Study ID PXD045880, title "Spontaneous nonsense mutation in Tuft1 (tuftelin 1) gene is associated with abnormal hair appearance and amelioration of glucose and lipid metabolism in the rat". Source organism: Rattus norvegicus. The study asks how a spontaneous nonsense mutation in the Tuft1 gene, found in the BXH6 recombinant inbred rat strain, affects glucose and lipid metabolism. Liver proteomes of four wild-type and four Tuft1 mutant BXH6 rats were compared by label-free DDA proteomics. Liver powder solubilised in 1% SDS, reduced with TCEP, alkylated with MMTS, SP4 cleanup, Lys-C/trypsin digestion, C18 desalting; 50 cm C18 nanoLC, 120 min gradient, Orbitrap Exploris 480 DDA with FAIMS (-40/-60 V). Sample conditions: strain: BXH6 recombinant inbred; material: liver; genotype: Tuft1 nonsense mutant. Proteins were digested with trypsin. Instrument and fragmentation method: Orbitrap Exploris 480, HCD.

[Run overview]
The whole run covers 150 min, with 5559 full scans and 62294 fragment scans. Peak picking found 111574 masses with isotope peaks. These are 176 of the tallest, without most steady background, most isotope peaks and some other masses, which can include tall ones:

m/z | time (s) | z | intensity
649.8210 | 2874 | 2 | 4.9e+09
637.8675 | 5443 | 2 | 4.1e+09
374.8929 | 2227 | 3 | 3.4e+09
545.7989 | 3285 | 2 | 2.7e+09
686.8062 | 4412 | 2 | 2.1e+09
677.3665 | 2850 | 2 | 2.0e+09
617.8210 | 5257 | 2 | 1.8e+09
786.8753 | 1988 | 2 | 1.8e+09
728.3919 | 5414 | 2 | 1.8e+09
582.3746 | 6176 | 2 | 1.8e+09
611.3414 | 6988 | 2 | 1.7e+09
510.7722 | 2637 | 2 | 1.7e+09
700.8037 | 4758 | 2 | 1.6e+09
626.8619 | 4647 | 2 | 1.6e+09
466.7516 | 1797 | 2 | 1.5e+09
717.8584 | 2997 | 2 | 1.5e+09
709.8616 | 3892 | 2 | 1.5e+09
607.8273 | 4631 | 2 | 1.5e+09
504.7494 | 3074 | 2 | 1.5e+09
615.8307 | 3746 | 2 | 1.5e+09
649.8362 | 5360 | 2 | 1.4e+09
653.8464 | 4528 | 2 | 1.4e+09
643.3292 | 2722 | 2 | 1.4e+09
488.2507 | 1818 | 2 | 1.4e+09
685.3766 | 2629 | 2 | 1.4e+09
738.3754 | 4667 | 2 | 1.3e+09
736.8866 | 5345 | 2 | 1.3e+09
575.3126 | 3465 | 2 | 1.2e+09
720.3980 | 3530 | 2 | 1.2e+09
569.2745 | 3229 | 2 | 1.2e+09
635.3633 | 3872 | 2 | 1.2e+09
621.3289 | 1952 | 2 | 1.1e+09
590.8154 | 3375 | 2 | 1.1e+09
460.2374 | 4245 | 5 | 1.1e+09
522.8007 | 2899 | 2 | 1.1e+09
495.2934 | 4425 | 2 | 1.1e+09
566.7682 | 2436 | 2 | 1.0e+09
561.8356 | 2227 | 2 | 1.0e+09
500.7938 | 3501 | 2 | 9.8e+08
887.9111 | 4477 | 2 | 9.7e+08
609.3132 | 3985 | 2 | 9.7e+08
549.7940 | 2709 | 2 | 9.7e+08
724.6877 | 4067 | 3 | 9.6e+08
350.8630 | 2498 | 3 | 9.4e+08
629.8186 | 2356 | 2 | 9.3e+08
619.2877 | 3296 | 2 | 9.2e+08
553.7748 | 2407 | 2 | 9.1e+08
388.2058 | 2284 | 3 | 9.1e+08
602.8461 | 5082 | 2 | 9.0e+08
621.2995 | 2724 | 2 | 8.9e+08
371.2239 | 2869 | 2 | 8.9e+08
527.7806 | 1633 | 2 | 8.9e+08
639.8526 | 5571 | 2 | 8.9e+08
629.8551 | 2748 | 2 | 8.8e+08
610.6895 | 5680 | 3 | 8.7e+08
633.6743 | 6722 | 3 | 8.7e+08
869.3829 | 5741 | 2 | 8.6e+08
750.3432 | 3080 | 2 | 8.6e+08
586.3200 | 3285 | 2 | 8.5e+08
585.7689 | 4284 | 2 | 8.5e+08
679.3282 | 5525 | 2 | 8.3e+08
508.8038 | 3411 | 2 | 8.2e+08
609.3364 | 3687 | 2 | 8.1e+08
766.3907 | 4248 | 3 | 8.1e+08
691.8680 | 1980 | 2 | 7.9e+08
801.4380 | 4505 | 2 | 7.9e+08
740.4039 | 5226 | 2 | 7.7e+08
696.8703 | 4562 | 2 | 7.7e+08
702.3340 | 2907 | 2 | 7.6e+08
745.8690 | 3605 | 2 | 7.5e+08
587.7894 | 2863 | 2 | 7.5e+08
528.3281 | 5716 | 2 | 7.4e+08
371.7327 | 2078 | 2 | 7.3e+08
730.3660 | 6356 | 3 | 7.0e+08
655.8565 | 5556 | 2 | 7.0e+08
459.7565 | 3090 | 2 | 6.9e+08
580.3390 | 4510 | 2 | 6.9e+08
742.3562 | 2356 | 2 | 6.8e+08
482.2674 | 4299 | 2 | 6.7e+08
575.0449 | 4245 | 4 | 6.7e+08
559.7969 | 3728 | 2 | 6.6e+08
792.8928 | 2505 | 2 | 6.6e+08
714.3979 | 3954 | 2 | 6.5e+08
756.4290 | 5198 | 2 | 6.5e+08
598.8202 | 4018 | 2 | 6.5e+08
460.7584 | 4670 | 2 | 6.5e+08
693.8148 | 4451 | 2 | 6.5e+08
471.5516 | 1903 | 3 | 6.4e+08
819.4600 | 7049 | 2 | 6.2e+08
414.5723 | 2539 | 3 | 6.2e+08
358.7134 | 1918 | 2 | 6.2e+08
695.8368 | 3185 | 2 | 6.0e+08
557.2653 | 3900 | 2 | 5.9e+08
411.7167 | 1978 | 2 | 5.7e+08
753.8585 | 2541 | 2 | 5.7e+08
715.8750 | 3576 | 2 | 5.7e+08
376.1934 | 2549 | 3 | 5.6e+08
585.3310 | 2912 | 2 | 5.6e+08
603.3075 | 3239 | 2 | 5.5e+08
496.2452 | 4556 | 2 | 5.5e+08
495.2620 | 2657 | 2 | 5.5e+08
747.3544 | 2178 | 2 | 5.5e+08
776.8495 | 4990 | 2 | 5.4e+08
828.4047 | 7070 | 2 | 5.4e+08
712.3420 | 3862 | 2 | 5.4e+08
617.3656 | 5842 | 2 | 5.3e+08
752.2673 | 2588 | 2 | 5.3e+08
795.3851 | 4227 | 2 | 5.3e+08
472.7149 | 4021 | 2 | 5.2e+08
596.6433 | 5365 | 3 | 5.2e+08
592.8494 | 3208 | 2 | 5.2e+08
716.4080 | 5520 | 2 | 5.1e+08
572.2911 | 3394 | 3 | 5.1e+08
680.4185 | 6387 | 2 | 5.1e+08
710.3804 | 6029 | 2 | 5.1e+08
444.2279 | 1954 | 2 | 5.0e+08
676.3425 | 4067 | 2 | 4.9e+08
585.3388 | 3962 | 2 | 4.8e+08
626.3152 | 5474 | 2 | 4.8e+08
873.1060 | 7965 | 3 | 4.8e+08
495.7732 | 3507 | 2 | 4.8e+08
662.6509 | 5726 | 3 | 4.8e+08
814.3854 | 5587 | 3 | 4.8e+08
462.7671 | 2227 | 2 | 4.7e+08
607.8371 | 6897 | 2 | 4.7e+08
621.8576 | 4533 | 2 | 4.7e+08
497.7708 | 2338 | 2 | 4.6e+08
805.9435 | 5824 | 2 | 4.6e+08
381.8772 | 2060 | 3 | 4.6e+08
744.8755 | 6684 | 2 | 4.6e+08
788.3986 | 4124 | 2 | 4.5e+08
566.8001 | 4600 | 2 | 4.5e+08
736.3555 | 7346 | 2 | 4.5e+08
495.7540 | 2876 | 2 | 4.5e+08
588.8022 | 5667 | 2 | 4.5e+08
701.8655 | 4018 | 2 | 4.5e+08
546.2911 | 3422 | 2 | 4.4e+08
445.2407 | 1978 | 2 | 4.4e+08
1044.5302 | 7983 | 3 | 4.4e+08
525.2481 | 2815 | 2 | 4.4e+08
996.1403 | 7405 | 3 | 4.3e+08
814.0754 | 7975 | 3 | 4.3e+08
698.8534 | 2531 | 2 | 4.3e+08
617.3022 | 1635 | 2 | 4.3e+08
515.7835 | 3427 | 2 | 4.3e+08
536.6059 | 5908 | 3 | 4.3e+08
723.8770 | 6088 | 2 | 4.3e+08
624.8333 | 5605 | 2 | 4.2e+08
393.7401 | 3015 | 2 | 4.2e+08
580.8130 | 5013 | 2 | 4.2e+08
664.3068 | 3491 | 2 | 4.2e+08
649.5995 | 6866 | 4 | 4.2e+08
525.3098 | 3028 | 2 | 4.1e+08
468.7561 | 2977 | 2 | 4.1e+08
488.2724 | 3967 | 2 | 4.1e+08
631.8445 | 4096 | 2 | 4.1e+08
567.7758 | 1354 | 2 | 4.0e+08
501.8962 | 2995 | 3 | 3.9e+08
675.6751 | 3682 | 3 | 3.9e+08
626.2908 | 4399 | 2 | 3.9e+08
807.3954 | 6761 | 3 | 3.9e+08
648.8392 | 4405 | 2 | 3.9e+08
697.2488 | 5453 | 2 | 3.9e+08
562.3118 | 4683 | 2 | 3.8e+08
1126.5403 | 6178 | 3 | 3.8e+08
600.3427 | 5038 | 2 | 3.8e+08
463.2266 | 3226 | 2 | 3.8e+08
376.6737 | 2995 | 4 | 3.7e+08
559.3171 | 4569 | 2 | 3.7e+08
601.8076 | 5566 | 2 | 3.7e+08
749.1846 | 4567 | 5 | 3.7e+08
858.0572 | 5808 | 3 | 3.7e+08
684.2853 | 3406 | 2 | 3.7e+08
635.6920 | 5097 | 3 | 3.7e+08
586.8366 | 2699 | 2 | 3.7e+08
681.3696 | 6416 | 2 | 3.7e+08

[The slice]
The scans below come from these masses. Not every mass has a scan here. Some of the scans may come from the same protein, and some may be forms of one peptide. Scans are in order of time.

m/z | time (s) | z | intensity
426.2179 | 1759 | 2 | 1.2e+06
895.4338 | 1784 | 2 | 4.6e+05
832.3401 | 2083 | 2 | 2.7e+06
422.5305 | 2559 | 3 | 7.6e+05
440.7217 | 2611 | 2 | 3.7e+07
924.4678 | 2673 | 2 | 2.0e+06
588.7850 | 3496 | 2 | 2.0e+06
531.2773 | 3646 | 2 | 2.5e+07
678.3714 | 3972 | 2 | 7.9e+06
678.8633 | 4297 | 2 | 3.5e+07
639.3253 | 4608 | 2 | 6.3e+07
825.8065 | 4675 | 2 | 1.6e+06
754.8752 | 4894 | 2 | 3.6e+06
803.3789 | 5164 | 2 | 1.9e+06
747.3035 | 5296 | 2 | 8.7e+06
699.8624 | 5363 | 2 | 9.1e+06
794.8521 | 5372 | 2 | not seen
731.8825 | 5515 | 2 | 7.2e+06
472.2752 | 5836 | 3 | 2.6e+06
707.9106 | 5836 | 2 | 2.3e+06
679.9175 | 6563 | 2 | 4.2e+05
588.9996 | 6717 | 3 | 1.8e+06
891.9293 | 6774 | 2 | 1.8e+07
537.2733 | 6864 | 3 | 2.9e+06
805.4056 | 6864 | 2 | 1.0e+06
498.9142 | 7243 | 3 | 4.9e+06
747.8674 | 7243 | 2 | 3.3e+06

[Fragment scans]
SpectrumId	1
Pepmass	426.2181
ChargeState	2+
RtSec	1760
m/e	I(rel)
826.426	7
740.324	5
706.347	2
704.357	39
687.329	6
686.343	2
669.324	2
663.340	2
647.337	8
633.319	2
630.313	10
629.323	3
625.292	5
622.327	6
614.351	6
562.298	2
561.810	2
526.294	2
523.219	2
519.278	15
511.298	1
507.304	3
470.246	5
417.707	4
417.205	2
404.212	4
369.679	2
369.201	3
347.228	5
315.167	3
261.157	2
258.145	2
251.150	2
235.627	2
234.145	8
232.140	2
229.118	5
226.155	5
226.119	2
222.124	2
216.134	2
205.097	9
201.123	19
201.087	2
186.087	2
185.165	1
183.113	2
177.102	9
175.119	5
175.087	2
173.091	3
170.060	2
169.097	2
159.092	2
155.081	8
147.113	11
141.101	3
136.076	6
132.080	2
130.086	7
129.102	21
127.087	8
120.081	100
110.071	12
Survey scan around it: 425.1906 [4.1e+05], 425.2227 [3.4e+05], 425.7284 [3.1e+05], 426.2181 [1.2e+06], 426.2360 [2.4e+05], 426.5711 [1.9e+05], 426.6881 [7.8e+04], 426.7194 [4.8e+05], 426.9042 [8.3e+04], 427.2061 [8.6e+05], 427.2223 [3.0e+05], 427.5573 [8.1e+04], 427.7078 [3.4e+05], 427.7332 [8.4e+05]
Matched peaks: y1 (147.11), y2 (234.15), y3 (347.23), y5 (519.28), y6 (647.34), y7 (704.36), b2 (205.10), y1-H2O (129.10), y1-NH3 (130.09), y2-H2O (216.13), y6-H2O (629.32), y6-NH3 (630.31), y6-H2O++ (315.17), y7-H2O (686.34), y7-NH3 (687.33), a2 (177.10), parent-NH3++ (417.71), LS-H2O internal (183.11), GQ internal (186.09), LS internal (201.12), DL internal (229.12), imm F (120.08)
Potential peptides:
1. FGQGDLSK, probability 0.99
Protein: E3 SUMO-protein ligase RanBP2 (Ranbp2, A0A8I5YC36)
Probable co-eluting peptide: GPAPKPDPLAGEK (3+), giving b2 (155.08), b3 (226.12), y4 (404.21), y6 (614.35), y8 (826.43)

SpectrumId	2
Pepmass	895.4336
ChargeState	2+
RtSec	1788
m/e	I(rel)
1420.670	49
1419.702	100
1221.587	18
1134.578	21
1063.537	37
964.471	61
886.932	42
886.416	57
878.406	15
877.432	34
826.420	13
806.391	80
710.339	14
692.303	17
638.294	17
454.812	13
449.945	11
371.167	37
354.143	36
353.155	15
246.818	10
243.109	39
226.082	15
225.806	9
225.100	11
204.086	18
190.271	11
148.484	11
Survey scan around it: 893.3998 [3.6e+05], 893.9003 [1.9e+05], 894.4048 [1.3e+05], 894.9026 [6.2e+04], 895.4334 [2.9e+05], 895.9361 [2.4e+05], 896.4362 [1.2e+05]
Matched peaks: y6 (638.29), y8 (806.39), y9 (877.43), y10 (964.47), y11 (1063.54), y12 (1134.58), y13 (1221.59), y15 (1419.70), y15++ (710.34), b2 (243.11), b3 (371.17), b8 (826.42), y7-NH3 (692.30), b2-H2O (225.10), b2-NH3 (226.08), b3-H2O (353.16), b3-NH3 (354.14), parent-H2O++ (886.42), parent-NH3++ (886.93)
Potential peptides:
1. QNQPTSAVSAPASSETSK, probability 0.99
Protein: E3 SUMO-protein ligase RanBP2 (Ranbp2, A0A8I5YC36)

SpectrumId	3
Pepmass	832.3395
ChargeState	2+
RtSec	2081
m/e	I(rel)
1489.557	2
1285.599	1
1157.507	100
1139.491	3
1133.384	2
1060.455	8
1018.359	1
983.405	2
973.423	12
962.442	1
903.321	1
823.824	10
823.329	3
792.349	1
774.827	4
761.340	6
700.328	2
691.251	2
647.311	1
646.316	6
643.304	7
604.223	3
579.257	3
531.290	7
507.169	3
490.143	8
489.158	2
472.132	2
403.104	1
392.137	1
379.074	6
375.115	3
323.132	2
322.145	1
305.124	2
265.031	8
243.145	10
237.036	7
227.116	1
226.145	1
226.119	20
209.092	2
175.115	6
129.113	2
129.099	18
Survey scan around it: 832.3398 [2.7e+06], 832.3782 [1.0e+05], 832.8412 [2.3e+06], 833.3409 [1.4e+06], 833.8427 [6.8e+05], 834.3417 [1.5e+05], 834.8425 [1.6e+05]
Matched peaks: y4 (531.29), y5 (646.32), y6 (761.34), y8 (973.42), y9 (1060.46), y10 (1157.51), y10++ (579.26), y11 (1285.60), y11++ (643.30), y12++ (700.33), y13++ (774.83), b2 (265.03), b3 (379.07), b4 (507.17), b5 (604.22), b6 (691.25), b9 (1018.36), b10 (1133.38), b13 (1489.56), y10-H2O (1139.49), b4-H2O (489.16), b4-NH3 (490.14), a2 (237.04), parent-H2O++ (823.33), parent-NH3++ (823.82), NK internal (243.15), imm R (129.11)
Potential peptides:
1. DC[Methylthio]NKPSPDDDIQDR, probability 0.99
Protein: Ceruloplasmin (Cp, P13635)

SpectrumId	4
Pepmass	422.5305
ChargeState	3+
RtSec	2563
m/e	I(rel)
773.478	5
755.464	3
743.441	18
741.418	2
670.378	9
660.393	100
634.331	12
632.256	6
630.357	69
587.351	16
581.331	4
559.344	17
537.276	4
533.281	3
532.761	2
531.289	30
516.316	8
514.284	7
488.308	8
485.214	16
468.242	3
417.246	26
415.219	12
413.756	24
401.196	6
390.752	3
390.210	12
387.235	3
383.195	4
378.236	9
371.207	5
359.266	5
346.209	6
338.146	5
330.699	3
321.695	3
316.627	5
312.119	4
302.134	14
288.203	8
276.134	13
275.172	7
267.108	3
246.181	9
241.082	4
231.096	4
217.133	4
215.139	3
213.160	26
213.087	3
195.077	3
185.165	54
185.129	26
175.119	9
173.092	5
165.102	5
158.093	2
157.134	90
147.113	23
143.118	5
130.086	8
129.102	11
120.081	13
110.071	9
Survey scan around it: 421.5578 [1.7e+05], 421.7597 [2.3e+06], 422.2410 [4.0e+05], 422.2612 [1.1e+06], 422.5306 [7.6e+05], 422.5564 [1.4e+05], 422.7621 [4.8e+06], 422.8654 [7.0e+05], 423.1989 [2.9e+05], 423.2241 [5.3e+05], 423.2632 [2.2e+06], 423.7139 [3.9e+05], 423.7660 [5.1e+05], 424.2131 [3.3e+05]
Matched peaks: y1 (175.12), y4 (390.21), y5 (537.28), y6 (634.33), b2 (267.11), b3 (338.15), b4 (485.21), b5 (632.26), b5++ (316.63), y1-NH3 (158.09), parent-CH4SO+++ (401.20), imm H (110.07), imm F (120.08)
Potential peptides:
1. HEAFM[Oxidation]PFSAGR, probability 0.90
Protein: Cytochrome P450 2D1 (Cyp2d1, P10633) (or a close relative)
Probable co-eluting peptide: ALTAEIVK (2+), giving y1 (147.11), b2 (185.13), y2 (246.18), y3 (359.27), y4 (488.31), y5 (559.34), y6 (660.39), y7 (773.48)

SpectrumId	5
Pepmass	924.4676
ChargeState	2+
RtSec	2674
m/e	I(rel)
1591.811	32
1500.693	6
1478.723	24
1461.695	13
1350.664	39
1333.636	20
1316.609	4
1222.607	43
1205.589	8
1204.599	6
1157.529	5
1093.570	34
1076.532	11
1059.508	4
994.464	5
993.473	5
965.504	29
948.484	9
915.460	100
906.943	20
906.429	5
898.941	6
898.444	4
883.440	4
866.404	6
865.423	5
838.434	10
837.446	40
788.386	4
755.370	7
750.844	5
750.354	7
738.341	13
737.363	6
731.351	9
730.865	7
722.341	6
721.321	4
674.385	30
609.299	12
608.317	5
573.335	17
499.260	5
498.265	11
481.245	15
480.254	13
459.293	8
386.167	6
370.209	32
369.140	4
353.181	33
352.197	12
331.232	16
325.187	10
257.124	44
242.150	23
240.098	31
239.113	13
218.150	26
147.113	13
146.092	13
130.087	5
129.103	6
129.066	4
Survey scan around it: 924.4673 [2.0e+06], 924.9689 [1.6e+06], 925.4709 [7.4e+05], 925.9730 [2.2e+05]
Matched peaks: y1 (147.11), y2 (218.15), y3 (331.23), y4 (459.29), y5 (573.34), y6 (674.39), y7 (837.45), y8 (965.50), y9 (1093.57), y10 (1222.61), y11 (1350.66), y12 (1478.72), y13 (1591.81), b2 (257.12), b3 (370.21), b4 (498.27), b6 (755.37), y1-H2O (129.10), y1-NH3 (130.09), y8-NH3 (948.48), y9-NH3 (1076.53), y10-H2O (1204.60), y10-NH3 (1205.59), y11-NH3 (1333.64), y12-NH3 (1461.70), y12-H2O++ (730.87), y12-NH3++ (731.35), b2-H2O (239.11), b2-NH3 (240.10), b3-H2O (352.20), b3-NH3 (353.18), b4-H2O (480.25), b4-NH3 (481.25), b5-H2O (608.32), b5-NH3 (609.30), b6-H2O (737.36), b6-NH3 (738.34), b7-H2O (865.42), b7-NH3 (866.40), b8-H2O (993.47), b8-NH3 (994.46), b9-NH3 (1157.53), parent-H2O++ (915.46), QL internal (242.15), QQE internal (386.17)
Potential peptides:
1. QQLQQEQQYTNQLAK, probability 0.99
Protein: Syntaxin-7 (Stx7, O70257)

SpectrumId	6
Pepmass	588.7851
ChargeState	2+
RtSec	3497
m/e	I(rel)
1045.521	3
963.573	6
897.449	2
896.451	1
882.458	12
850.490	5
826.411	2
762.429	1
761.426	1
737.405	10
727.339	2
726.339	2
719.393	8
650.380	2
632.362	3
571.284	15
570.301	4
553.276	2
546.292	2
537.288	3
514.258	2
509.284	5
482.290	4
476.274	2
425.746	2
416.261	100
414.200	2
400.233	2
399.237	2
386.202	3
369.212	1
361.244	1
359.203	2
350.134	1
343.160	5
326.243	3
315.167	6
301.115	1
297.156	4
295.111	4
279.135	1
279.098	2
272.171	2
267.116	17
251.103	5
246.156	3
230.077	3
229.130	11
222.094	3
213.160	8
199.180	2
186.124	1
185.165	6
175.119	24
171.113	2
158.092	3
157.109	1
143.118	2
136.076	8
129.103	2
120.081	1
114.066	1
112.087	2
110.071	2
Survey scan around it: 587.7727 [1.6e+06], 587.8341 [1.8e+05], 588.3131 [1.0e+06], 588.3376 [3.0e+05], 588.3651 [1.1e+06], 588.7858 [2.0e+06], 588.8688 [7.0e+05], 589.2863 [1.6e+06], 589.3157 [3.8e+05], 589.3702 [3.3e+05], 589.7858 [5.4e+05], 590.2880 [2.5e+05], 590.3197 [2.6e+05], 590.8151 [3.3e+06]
Matched peaks: y3 (361.24), y4 (476.27), y6 (632.36), y7 (719.39), y8 (882.46), y9 (1045.52), b2 (295.11), y1-H2O (129.10), y9-H2O++ (514.26), a2 (267.12), imm Y (136.08)
Potential peptides:
1. MYYSGVDLTK, probability 0.99
Protein: Ceruloplasmin (Cp, P13635)

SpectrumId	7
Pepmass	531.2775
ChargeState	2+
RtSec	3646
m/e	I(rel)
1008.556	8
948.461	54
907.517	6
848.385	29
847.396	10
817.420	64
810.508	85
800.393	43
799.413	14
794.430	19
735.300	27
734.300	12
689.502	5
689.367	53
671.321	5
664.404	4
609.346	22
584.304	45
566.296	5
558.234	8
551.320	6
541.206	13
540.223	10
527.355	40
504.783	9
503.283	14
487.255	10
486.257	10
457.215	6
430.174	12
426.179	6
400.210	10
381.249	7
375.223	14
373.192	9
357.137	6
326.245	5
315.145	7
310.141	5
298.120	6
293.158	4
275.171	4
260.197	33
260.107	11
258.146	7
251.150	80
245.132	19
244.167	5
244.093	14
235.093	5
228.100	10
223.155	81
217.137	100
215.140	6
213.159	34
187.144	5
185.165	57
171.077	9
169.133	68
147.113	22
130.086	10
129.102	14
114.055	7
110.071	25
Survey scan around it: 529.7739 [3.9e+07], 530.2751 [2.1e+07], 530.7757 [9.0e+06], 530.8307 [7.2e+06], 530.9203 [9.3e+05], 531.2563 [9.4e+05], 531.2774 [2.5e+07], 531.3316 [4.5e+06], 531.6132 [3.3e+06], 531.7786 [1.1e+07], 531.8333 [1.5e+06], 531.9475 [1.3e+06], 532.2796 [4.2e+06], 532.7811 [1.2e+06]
Matched peaks: y1 (147.11), y2 (260.20), y3 (375.22), y4 (503.28), y5 (689.37), y6 (817.42), y7 (948.46), b2 (245.13), b3 (373.19), y1-H2O (129.10), y1-NH3 (130.09), y4-NH3 (486.26), y6-H2O (799.41), y6-NH3 (800.39), y6-H2O++ (400.21), a2 (217.14), WQD internal (430.17), QWQD internal (558.23)
Potential peptides:
1. IMQWQDIK, probability 0.99
Protein: Murinoglobulin-1 (Mug1, Q03626)

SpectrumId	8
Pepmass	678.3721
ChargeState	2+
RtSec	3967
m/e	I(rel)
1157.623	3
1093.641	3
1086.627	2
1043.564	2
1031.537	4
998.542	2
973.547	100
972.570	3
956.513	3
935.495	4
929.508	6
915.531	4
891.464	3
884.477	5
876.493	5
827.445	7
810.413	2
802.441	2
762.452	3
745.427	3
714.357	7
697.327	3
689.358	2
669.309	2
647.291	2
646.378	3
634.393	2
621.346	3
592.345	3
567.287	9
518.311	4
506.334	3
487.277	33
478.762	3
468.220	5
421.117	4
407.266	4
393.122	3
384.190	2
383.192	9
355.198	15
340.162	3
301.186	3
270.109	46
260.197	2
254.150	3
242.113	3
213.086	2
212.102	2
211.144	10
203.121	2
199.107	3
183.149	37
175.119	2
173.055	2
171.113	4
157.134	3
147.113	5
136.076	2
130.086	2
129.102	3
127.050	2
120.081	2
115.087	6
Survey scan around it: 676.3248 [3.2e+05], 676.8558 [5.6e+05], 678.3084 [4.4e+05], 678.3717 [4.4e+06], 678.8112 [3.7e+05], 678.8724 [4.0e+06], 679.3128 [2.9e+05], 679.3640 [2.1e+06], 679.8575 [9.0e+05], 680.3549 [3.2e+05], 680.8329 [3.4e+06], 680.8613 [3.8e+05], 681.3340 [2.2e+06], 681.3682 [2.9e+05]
Matched peaks: y1 (147.11), y2 (260.20), y3 (407.27), y4 (506.33), y5 (634.39), y6 (762.45), y7 (876.49), y8 (973.55), y8++ (487.28), y9 (1086.63), y10++ (592.35), b2 (173.06), b3 (270.11), b4 (383.19), y1-H2O (129.10), y1-NH3 (130.09), y6-NH3 (745.43), y8-NH3 (956.51), y8-NH3++ (478.76), a3 (242.11), a4 (355.20), PI-CO internal (183.15), PI internal (211.14), PN internal (212.10), DP internal (213.09), PNQ internal (340.16), PNQQ internal (468.22), PNQQV internal (567.29), PNQQVF internal (714.36), imm F (120.08)
Potential peptides:
1. GDPIPNQQVFIK, probability 0.99
Protein: a variant or close relative of Murinoglobulin-1 (Mug1, Q03626)

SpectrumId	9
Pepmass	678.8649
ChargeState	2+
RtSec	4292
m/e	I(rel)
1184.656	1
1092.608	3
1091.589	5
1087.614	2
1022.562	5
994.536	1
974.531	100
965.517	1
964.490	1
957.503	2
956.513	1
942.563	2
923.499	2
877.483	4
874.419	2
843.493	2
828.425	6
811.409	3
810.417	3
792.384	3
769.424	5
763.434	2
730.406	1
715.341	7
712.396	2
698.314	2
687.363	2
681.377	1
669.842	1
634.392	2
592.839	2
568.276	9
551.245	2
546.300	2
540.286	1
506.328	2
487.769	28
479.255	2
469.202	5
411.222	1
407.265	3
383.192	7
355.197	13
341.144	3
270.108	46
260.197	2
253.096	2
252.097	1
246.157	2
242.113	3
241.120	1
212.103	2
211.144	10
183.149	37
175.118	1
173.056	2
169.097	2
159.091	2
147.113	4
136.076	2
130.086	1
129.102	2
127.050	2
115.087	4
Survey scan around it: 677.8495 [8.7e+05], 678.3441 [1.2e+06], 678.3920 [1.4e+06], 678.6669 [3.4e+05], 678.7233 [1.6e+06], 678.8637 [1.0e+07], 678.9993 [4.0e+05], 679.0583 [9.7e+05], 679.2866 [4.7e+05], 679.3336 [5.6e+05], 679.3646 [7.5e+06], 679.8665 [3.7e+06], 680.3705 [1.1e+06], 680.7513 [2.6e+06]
Matched peaks: y1 (147.11), y2 (260.20), y3 (407.27), y4 (506.33), y5 (634.39), y6 (763.43), y7 (877.48), y8 (974.53), y8++ (487.77), y9 (1087.61), y10++ (592.84), b2 (173.06), b3 (270.11), b4 (383.19), y1-H2O (129.10), y1-NH3 (130.09), y8-H2O (956.51), y8-NH3 (957.50), y8-NH3++ (479.26), b3-H2O (252.10), a3 (242.11), a4 (355.20), PI-CO internal (183.15), PI internal (211.14), PN internal (212.10), PNE internal (341.14), PNEQ internal (469.20), PNEQV internal (568.28), PNEQVF internal (715.34)
Potential peptides:
1. GDPIPNEQVFIK, probability 0.99
Protein: Murinoglobulin-1 (Mug1, Q03626) (or a close relative)

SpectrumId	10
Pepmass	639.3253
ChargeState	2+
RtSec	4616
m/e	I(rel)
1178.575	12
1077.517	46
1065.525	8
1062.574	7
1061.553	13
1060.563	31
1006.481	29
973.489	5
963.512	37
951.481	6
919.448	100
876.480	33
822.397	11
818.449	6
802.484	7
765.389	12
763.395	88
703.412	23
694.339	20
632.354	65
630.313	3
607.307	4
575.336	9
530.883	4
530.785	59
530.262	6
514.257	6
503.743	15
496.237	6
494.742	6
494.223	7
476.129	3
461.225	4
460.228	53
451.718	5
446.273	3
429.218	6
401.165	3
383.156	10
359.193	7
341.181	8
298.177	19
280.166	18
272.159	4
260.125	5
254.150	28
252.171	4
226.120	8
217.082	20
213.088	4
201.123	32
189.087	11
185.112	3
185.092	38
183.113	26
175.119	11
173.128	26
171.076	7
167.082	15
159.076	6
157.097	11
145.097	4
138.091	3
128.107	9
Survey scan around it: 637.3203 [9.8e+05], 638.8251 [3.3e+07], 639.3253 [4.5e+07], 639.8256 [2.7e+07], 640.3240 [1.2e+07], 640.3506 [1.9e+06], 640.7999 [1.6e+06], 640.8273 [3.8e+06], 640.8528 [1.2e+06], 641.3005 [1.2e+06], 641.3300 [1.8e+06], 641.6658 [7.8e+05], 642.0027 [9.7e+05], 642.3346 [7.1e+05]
Matched peaks: y1 (175.12), y4 (494.22), y5 (607.31), y6 (694.34), y7 (822.40), y8 (919.45), y8++ (460.23), y9 (1006.48), y9++ (503.74), y10 (1077.52), y11 (1178.58), b2 (201.12), b3 (272.16), b4 (359.19), y8-NH3++ (451.72), y9-H2O++ (494.74), y10-H2O++ (530.26), b2-H2O (183.11), b3-H2O (254.15), b4-H2O (341.18), a2 (173.13), parent-H2O++ (630.31), SP-CO internal (157.10), AS internal (159.08), SP-H2O internal (167.08), SP internal (185.09), PQ internal (226.12), TAS internal (260.13)
Potential peptides:
1. VTASPQSLC[Methylthio]GLR, probability 0.99
Protein: Murinoglobulin-1 (Mug1, Q03626) (or a close relative)

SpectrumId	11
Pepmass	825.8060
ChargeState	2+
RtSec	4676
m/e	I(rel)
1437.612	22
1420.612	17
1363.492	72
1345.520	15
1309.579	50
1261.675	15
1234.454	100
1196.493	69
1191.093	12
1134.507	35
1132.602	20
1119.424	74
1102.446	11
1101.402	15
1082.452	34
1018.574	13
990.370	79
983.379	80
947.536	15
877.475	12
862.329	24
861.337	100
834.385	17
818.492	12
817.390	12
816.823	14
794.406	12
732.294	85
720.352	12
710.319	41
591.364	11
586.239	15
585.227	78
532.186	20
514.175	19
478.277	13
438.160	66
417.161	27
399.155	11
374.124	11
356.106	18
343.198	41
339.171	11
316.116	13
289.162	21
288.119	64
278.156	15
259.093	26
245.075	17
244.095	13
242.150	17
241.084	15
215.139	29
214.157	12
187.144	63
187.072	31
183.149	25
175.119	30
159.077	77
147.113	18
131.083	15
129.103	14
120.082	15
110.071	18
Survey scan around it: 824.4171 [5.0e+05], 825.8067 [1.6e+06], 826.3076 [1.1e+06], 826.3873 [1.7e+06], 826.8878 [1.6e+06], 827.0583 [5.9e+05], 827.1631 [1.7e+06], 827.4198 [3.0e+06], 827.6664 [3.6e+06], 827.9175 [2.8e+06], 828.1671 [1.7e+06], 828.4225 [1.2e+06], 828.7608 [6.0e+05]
Matched peaks: y1 (175.12), y2 (289.16), y3 (438.16), y4 (585.23), y5 (732.29), y6 (861.34), y8 (1119.42), y9 (1234.45), y10 (1363.49), b2 (159.08), b3 (288.12), b4 (417.16), b5 (532.19), y8-H2O (1101.40), b4-H2O (399.16), b5-H2O (514.18), a2 (131.08), GE internal (187.07), EE-H2O internal (241.08), ED internal (245.08), EE internal (259.09), GEE internal (316.12), imm F (120.08)
Potential peptides:
1. TGEEDEEEFFC[Methylthio]NR, probability 0.99
Protein: E3 SUMO-protein ligase RanBP2 (Ranbp2, A0A8I5YC36)

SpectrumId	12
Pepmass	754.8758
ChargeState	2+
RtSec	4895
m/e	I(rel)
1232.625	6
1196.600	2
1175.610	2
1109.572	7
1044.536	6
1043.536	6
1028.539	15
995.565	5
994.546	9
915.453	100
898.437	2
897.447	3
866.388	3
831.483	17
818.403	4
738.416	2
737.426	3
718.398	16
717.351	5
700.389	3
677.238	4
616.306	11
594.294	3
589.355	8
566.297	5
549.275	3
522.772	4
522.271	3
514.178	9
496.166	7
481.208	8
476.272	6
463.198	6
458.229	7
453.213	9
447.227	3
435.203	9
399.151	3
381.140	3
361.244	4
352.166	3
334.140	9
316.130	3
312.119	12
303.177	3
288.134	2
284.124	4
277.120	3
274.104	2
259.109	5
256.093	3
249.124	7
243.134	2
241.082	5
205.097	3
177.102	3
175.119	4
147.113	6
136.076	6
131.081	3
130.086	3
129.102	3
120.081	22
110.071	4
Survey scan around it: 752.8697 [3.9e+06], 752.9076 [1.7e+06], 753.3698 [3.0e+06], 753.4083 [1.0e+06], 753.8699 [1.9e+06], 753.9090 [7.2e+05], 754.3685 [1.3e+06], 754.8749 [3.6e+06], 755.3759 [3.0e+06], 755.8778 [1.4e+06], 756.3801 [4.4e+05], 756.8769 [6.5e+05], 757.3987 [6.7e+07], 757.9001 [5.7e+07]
Matched peaks: y1 (175.12), y2 (303.18), y5 (616.31), y6 (717.35), y7 (818.40), y8 (915.45), y8++ (458.23), y9 (1028.54), y10 (1175.61), y11 (1232.63), b2 (277.12), b3 (334.14), b4 (481.21), b5 (594.29), y8-H2O (897.45), y8-NH3 (898.44), b2-H2O (259.11), b3-H2O (316.13), b4-H2O (463.20), a2 (249.12), a4 (453.21), a5 (566.30), FG-CO internal (177.10), FG internal (205.10), FGF internal (352.17), imm F (120.08)
Potential peptides:
1. EFGFLPTTPSEQR, probability 0.99
Protein: Syntaxin-7 (Stx7, O70257)

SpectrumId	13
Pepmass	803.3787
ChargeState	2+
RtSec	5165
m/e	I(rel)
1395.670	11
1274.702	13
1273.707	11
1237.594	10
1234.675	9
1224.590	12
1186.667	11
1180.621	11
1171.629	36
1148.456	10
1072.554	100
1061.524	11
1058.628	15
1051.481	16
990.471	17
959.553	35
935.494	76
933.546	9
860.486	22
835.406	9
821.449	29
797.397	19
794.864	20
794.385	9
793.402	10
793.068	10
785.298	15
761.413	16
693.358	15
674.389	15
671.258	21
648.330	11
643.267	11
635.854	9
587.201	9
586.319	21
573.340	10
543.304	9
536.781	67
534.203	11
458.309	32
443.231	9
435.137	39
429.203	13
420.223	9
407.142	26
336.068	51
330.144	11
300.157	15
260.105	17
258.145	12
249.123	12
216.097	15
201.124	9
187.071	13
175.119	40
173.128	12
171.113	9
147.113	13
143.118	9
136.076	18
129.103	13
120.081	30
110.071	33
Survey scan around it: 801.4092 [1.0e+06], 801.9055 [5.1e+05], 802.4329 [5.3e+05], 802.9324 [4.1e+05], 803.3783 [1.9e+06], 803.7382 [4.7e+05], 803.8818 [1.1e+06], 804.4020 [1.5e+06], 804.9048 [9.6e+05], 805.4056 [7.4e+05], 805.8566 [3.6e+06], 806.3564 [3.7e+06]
Matched peaks: y1 (175.12), y4 (458.31), y5 (573.34), y6 (674.39), y7 (821.45), y8 (935.49), y9 (1072.55), y9++ (536.78), y10 (1171.63), y10++ (586.32), y11++ (635.85), y12++ (693.36), b3 (336.07), b4 (435.14), b5 (534.20), b6 (671.26), b7 (785.30), b10 (1148.46), a4 (407.14), a6 (643.27), parent-H2O++ (794.39), parent-NH3++ (794.86), AV-CO internal (143.12), AV internal (171.11), DA internal (187.07), FT internal (249.12), imm H (110.07), imm F (120.08)
Potential peptides:
1. AC[Methylthio]DVVHNFTDAVIR, probability 0.99
Protein: Cytochrome P450 4F6 (Cyp4f6, P51871)

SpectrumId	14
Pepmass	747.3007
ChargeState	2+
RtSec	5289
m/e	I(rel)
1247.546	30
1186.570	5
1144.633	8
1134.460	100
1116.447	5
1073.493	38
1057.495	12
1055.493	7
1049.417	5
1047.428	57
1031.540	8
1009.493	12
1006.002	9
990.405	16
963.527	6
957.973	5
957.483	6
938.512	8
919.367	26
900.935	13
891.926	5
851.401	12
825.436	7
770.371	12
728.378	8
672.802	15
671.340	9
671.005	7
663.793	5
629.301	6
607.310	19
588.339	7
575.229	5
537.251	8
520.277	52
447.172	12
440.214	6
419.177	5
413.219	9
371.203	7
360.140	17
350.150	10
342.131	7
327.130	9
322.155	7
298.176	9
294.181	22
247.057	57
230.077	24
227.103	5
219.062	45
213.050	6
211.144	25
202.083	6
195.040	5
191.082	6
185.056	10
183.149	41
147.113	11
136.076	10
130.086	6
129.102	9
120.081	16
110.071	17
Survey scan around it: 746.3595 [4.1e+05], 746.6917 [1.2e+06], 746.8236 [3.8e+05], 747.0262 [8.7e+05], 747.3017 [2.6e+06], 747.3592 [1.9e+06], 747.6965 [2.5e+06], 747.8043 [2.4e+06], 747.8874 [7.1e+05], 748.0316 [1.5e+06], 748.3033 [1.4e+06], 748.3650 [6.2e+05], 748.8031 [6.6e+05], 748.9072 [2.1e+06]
Matched peaks: y1 (147.11), y2 (294.18), y4 (520.28), y5 (607.31), y6 (770.37), y7 (919.37), y8 (990.41), y9 (1047.43), y10 (1134.46), y11 (1247.55), y12++ (672.80), b2 (247.06), b3 (360.14), b4 (447.17), b6 (575.23), y1-H2O (129.10), y1-NH3 (130.09), y10-H2O (1116.45), y12-H2O++ (663.79), b3-H2O (342.13), a2 (219.06), a4 (419.18), PL-CO internal (183.15), PL internal (211.14), PE internal (227.10), PLS internal (298.18), imm F (120.08), imm Y (136.08)
Potential peptides:
1. C[Methylthio]PLSGAC[Methylthio]YSPEFK, probability 0.99
Protein: Coatomer subunit alpha (Copa, G3V6T1)

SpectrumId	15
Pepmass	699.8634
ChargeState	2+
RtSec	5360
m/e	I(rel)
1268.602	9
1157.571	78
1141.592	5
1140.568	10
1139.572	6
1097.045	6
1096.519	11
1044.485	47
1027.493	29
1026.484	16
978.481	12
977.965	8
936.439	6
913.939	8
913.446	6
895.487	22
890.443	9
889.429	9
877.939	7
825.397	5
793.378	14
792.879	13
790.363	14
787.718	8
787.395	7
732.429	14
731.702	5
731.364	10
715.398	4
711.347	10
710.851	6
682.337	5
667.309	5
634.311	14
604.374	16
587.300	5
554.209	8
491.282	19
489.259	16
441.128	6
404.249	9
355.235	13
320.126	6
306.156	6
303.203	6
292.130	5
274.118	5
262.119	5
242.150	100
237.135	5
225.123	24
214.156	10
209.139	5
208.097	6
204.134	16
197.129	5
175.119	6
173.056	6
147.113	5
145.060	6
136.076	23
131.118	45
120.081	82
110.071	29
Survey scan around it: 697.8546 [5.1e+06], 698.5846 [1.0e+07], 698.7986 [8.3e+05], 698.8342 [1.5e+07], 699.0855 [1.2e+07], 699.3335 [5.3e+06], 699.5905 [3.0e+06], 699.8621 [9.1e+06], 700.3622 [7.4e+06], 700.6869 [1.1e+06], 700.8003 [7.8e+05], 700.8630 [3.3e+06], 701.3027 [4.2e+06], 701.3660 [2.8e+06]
Matched peaks: y1 (147.11), y2 (204.13), y3 (303.20), y4 (404.25), y5 (491.28), y7 (732.43), y8 (895.49), y9 (1044.49), y10 (1157.57), b2 (242.15), b3 (355.24), b9 (1096.52), y7-NH3 (715.40), y9-H2O (1026.48), y11-NH3 (1268.60), y11-H2O++ (634.31), b2-NH3 (225.12), a2 (214.16), YQ internal (292.13), C[Methylthio]YQ internal (441.13), QLC[Methylthio]Y internal (554.21), imm Y (136.08)
Potential peptides:
1. LQLC[Methylthio]YQLSTVGK, probability 0.99
Protein: Coatomer subunit alpha (Copa, G3V6T1)

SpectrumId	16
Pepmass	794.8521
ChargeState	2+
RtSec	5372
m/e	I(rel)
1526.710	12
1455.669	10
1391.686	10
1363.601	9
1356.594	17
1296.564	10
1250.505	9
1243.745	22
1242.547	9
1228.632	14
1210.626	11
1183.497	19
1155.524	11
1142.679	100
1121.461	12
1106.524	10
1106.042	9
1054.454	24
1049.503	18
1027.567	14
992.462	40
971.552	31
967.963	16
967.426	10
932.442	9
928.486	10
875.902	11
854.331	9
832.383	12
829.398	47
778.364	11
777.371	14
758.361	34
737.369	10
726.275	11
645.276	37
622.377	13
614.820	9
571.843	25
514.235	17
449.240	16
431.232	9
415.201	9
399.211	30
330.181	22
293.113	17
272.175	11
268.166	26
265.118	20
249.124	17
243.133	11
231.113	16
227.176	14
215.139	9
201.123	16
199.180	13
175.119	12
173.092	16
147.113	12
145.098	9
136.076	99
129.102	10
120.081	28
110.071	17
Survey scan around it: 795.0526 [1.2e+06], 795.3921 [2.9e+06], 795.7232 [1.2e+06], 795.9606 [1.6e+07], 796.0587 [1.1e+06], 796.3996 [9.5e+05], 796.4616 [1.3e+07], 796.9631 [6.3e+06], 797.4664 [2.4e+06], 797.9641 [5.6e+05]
Matched peaks: y1 (147.11), y6 (726.28), y7 (854.33), y8 (967.43), y9 (1054.45), y10 (1183.50), y11 (1296.56), b2 (293.11), y1-H2O (129.10), a2 (265.12), imm Y (136.08)
Potential peptides:
1. EYLESLQC[Methylthio]LDSDK, probability 0.99
Protein: E3 SUMO-protein ligase RanBP2 (Ranbp2, A0A8I5YC36)

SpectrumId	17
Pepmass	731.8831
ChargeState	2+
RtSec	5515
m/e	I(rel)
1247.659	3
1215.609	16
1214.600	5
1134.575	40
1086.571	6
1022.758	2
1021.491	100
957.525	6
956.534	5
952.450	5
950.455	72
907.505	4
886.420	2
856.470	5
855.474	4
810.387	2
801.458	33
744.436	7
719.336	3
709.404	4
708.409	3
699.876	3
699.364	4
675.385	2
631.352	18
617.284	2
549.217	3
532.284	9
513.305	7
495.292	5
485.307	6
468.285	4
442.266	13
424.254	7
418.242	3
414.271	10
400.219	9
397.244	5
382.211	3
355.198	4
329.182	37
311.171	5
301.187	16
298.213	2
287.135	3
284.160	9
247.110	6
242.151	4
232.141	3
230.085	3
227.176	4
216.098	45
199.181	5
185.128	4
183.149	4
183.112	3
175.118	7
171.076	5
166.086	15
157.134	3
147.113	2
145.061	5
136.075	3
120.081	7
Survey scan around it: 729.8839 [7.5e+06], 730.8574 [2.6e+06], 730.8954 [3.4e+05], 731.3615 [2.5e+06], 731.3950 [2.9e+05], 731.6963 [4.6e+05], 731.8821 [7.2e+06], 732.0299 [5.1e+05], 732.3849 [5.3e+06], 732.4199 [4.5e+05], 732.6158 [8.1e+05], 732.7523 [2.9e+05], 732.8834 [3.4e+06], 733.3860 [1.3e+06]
Matched peaks: y1 (175.12), y4 (418.24), y5 (532.28), y6 (631.35), y7 (744.44), y8 (801.46), y9 (950.46), y10 (1021.49), y11 (1134.58), y12 (1247.66), b2 (145.06), b3 (216.10), b4 (329.18), b5 (442.27), b6 (513.31), b4-H2O (311.17), b5-H2O (424.25), b6-H2O (495.29), a4 (301.19), a5 (414.27), a6 (485.31), AL-CO internal (157.13), AL internal (185.13), LL-CO internal (199.18), LL internal (227.18), GAL internal (242.15), ALL internal (298.21)
Potential peptides:
1. SGALLAC[Methylthio]GIVNSGVR, probability 0.99
Protein: 26S proteasome non-ATPase regulatory subunit 2 (Psmd2, Q4FZT9)

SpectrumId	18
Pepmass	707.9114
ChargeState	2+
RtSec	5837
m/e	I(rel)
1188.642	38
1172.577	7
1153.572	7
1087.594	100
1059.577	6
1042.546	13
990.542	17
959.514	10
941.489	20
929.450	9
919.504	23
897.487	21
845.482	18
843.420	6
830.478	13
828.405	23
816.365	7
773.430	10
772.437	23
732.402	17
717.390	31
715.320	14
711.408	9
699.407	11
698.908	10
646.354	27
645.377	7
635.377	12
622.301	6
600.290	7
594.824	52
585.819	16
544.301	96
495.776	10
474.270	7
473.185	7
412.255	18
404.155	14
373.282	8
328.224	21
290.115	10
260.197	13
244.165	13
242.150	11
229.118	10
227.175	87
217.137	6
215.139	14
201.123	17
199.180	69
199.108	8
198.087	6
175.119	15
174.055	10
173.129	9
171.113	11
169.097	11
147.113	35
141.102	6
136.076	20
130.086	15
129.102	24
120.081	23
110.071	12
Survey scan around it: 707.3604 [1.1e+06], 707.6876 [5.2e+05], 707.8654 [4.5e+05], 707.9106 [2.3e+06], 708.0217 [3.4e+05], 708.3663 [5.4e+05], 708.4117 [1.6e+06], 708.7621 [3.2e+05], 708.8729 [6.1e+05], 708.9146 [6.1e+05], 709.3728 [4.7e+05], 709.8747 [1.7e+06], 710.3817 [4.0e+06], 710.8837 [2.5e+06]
Matched peaks: y1 (147.11), y2 (260.20), y3 (373.28), y5 (635.38), y6 (772.44), y7 (919.50), y8 (990.54), y8++ (495.78), y9 (1087.59), y9++ (544.30), y10 (1188.64), y10++ (594.82), b2 (227.18), b3 (328.22), b9 (1042.55), y1-H2O (129.10), y1-NH3 (130.09), y10-H2O++ (585.82), a2 (199.18), parent-H2O++ (698.91), PA-CO internal (141.10), PA internal (169.10), TP-CO internal (171.11), TP internal (199.11), LT internal (215.14), PAFHF internal (600.29), PAFHFD internal (715.32), imm H (110.07), imm F (120.08), parent-H2O++ 13C (699.41)
Potential peptides:
1. LLTPAFHFDILK, probability 0.99
Protein: Cytochrome P450 4F6 (Cyp4f6, P51871) (or a close relative)
Probable co-eluting peptide: DIEDVLSGIQTAR (2+), giving y1 (175.12), b2 (229.12), b4 (473.19), y7 (732.40), y8 (845.48), y10 (1059.58)

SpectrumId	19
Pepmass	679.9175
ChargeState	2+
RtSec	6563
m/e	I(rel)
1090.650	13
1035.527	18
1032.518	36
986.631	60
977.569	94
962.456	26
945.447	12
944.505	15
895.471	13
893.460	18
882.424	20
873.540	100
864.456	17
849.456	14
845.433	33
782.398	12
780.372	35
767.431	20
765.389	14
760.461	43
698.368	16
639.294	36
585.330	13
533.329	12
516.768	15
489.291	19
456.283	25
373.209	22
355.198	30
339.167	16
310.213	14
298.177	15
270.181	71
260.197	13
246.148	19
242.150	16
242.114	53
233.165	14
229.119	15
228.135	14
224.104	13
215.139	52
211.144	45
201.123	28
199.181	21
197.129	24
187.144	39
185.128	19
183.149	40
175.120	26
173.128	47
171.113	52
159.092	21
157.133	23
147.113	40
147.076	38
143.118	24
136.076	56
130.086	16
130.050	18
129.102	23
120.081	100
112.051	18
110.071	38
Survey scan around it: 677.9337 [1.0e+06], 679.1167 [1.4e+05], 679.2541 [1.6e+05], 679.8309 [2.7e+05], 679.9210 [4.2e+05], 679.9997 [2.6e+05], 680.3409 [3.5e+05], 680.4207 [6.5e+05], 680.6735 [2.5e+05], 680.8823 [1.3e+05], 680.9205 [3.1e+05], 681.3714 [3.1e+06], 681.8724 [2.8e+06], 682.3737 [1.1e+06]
Matched peaks: y1 (147.11), y2 (260.20), y5 (533.33), y7 (760.46), y8 (873.54), y9 (986.63), b4 (373.21), y1-H2O (129.10), y1-NH3 (130.09), b3-H2O (242.11), b4-H2O (355.20)
Potential peptides:
1. GTTLIINLSSVLK, probability 0.99
Protein: Cytochrome P450 2D1 (Cyp2d1, P10633) (or a close relative)

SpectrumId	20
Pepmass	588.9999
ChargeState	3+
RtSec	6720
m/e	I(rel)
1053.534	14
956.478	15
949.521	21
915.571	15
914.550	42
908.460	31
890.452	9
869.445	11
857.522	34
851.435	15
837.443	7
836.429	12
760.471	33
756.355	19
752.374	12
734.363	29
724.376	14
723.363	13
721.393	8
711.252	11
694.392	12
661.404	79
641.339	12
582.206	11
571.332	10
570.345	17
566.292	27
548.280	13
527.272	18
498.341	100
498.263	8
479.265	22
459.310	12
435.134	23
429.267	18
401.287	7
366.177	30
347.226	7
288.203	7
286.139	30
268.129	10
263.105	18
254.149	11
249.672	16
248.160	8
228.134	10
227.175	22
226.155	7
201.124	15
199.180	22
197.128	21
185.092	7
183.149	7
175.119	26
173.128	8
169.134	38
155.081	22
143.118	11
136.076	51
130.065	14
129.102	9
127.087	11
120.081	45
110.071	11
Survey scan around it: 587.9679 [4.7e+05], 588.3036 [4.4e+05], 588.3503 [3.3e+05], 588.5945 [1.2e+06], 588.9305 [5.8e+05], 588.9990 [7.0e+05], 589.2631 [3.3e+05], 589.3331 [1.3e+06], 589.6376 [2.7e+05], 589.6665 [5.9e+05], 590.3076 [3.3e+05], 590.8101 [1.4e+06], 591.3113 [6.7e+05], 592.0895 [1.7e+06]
Matched peaks: y1 (175.12), y2 (288.20), y3 (401.29), y4 (498.34), y4++ (249.67), y5 (661.40), y6 (760.47), y7 (857.52), y7++ (429.27), y8 (914.55), b3 (366.18), b4 (479.27), b5 (566.29), b6 (752.37), b7 (851.44), b8 (908.46), b5-H2O (548.28), b6-H2O (734.36), b8-H2O (890.45), a2 (201.12), a6 (724.38), GP-CO internal (127.09), GP internal (155.08), PV-CO internal (169.13), PV internal (197.13), IL-CO internal (199.18), IL internal (227.18), VGP internal (254.15), imm H (110.07), imm Y (136.08)
Potential peptides:
1. DIHLSWVGPVYPILR, probability 0.99
Protein: Cytochrome P450 4F6 (Cyp4f6, P51871)

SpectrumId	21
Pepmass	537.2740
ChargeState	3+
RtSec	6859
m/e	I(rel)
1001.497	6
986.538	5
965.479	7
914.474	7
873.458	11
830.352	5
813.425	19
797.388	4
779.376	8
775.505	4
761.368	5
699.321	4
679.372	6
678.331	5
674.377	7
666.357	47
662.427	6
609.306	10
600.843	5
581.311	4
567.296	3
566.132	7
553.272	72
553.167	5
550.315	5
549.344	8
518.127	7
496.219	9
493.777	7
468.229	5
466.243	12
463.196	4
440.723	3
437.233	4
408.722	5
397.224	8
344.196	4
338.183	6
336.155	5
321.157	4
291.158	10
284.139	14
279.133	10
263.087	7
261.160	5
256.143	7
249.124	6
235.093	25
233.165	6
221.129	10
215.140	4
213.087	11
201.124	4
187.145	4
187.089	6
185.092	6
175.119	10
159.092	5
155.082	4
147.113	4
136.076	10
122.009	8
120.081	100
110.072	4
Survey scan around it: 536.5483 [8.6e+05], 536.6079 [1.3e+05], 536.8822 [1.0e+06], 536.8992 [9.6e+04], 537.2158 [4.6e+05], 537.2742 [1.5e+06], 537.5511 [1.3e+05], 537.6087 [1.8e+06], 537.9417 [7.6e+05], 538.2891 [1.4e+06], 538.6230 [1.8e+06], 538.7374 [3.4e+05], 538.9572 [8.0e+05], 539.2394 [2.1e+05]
Matched peaks: y1 (175.12), y5 (679.37), y6++ (408.72), y7 (873.46), y7++ (437.23), y8 (986.54), y8++ (493.78), y9++ (550.32), y10++ (600.84), y11++ (674.38), b2 (263.09), a1 (122.01), a2 (235.09), imm H (110.07), imm F (120.08), imm Y (136.08)
Potential peptides:
1. C[Methylthio]LFTLLGHLDYIR, probability 0.85
Protein: Coatomer subunit alpha (Copa, G3V6T1)
Probable co-eluting peptide: PDPWLSTFLSQYR (3+), giving b2 (213.09), y2 (338.18), y3 (466.24), b4 (496.22), y4 (553.27), b5 (609.31), y5 (666.36), b7 (797.39), y6 (813.43), y7 (914.47)

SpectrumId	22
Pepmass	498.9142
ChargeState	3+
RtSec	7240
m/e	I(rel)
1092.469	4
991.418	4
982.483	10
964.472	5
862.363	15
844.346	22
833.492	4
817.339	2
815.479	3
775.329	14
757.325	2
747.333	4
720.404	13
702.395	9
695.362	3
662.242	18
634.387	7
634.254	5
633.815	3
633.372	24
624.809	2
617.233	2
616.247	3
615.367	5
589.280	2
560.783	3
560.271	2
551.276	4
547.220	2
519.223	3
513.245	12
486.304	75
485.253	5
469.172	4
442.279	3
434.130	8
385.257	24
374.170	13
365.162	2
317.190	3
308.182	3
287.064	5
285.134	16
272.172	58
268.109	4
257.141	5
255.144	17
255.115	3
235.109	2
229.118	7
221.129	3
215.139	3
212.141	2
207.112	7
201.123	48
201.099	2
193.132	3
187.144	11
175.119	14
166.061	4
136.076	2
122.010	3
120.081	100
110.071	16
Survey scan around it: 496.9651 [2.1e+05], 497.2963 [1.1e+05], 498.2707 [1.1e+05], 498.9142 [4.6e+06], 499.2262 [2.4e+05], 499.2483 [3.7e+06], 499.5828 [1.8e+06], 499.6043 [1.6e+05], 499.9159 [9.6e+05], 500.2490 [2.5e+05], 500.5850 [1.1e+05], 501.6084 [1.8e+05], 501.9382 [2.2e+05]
Matched peaks: y1 (175.12), y2 (272.17), y3 (385.26), y3++ (193.13), y4 (486.30), y5 (633.37), y5++ (317.19), y6 (720.40), y7 (833.49), y8 (982.48), y9++ (560.27), y10++ (633.82), b2 (229.12), b4 (513.25), b5 (662.24), b6 (775.33), b7 (862.36), y2-NH3 (255.14), y5-H2O (615.37), y5-H2O++ (308.18), y6-H2O (702.40), y7-H2O (815.48), y8-H2O (964.47), y9-H2O++ (551.28), y10-H2O++ (624.81), b7-H2O (844.35), b8-H2O (991.42), b9-H2O (1092.47), a2 (201.12), a4 (485.25), a6 (747.33), TI-CO internal (187.14), SF-CO internal (207.11), TI internal (215.14), SF internal (235.11), FH-CO internal (257.14), FH internal (285.13), HC[Methylthio] internal (287.06), FHC[Methylthio] internal (434.13), LFHC[Methylthio] internal (547.22), imm H (110.07), imm F (120.08)
Potential peptides:
1. DLFHC[Methylthio]LSFTIPR, probability 0.99
Protein: Murinoglobulin-1 (Mug1, Q03626)

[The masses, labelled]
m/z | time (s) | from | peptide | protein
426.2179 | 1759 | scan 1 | FGQGDLSK | Ranbp2
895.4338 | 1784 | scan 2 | QNQPTSAVSAPASSETSK | Ranbp2
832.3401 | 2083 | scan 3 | DC[Methylthio]NKPSPDDDIQDR | Cp
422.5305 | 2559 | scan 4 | HEAFM[Oxidation]PFSAGR | Cyp2d1 (or a close relative)
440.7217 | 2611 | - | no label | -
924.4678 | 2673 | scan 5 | QQLQQEQQYTNQLAK | Stx7
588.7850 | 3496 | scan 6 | MYYSGVDLTK | Cp
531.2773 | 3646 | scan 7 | IMQWQDIK | Mug1
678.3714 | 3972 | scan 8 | GDPIPNQQVFIK | a variant or close relative of Mug1
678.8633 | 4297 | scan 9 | GDPIPNEQVFIK | Mug1 (or a close relative)
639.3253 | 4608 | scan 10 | VTASPQSLC[Methylthio]GLR | Mug1 (or a close relative)
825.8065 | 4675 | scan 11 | TGEEDEEEFFC[Methylthio]NR | Ranbp2
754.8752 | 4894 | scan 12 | EFGFLPTTPSEQR | Stx7
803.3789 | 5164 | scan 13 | AC[Methylthio]DVVHNFTDAVIR | Cyp4f6
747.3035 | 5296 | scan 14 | C[Methylthio]PLSGAC[Methylthio]YSPEFK | Copa
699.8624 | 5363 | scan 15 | LQLC[Methylthio]YQLSTVGK | Copa
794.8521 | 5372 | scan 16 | EYLESLQC[Methylthio]LDSDK | Ranbp2
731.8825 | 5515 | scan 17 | SGALLAC[Methylthio]GIVNSGVR | Psmd2
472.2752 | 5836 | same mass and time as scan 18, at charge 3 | LLTPAFHFDILK | Cyp4f6 (or a close relative)
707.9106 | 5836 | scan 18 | LLTPAFHFDILK | Cyp4f6 (or a close relative)
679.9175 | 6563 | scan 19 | GTTLIINLSSVLK | Cyp2d1 (or a close relative)
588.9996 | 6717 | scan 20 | DIHLSWVGPVYPILR | Cyp4f6
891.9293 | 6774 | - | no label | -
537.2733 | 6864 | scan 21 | C[Methylthio]LFTLLGHLDYIR | Copa
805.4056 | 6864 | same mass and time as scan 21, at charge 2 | C[Methylthio]LFTLLGHLDYIR | Copa
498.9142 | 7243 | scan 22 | DLFHC[Methylthio]LSFTIPR | Mug1
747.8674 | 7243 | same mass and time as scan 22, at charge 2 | DLFHC[Methylthio]LSFTIPR | Mug1

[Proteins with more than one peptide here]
- Scans 1, 2, 11 and 16: 4 peptides of E3 SUMO-protein ligase RanBP2 (Ranbp2, A0A8I5YC36). These scans cover residues 213-225, 1180-1192, 1453-1460 and 1625-1642 of its 3114 residues.
- Scans 3 and 6: 2 peptides of Ceruloplasmin (Cp, P13635). These scans cover residues 355-368 and 532-541 of its 1059 residues.
- Scans 4 and 19: 2 peptides of Cytochrome P450 2D1 (Cyp2d1, P10633). These scans cover residues 395-407 and 433-443 of its 504 residues. Each could also come from a close relative.
- Scans 5 and 12: 2 peptides of Syntaxin-7 (Stx7, O70257). These scans cover residues 50-64 and 72-84 of its 261 residues.
- Scans 7, 8, 9, 10 and 22: 5 peptides of Murinoglobulin-1 (Mug1, Q03626) or of its close relatives.
- Scans 13, 18 and 20: 3 peptides of Cytochrome P450 4F6 (Cyp4f6, P51871). These scans cover residues 86-100, 150-161 and 259-272 of its 537 residues. 1 of the peptides could also come from a close relative.
- Scans 14, 15 and 21: 3 peptides of Coatomer subunit alpha (Copa, G3V6T1). These scans cover residues 88-100, 1013-1024 and 1188-1200 of its 1227 residues.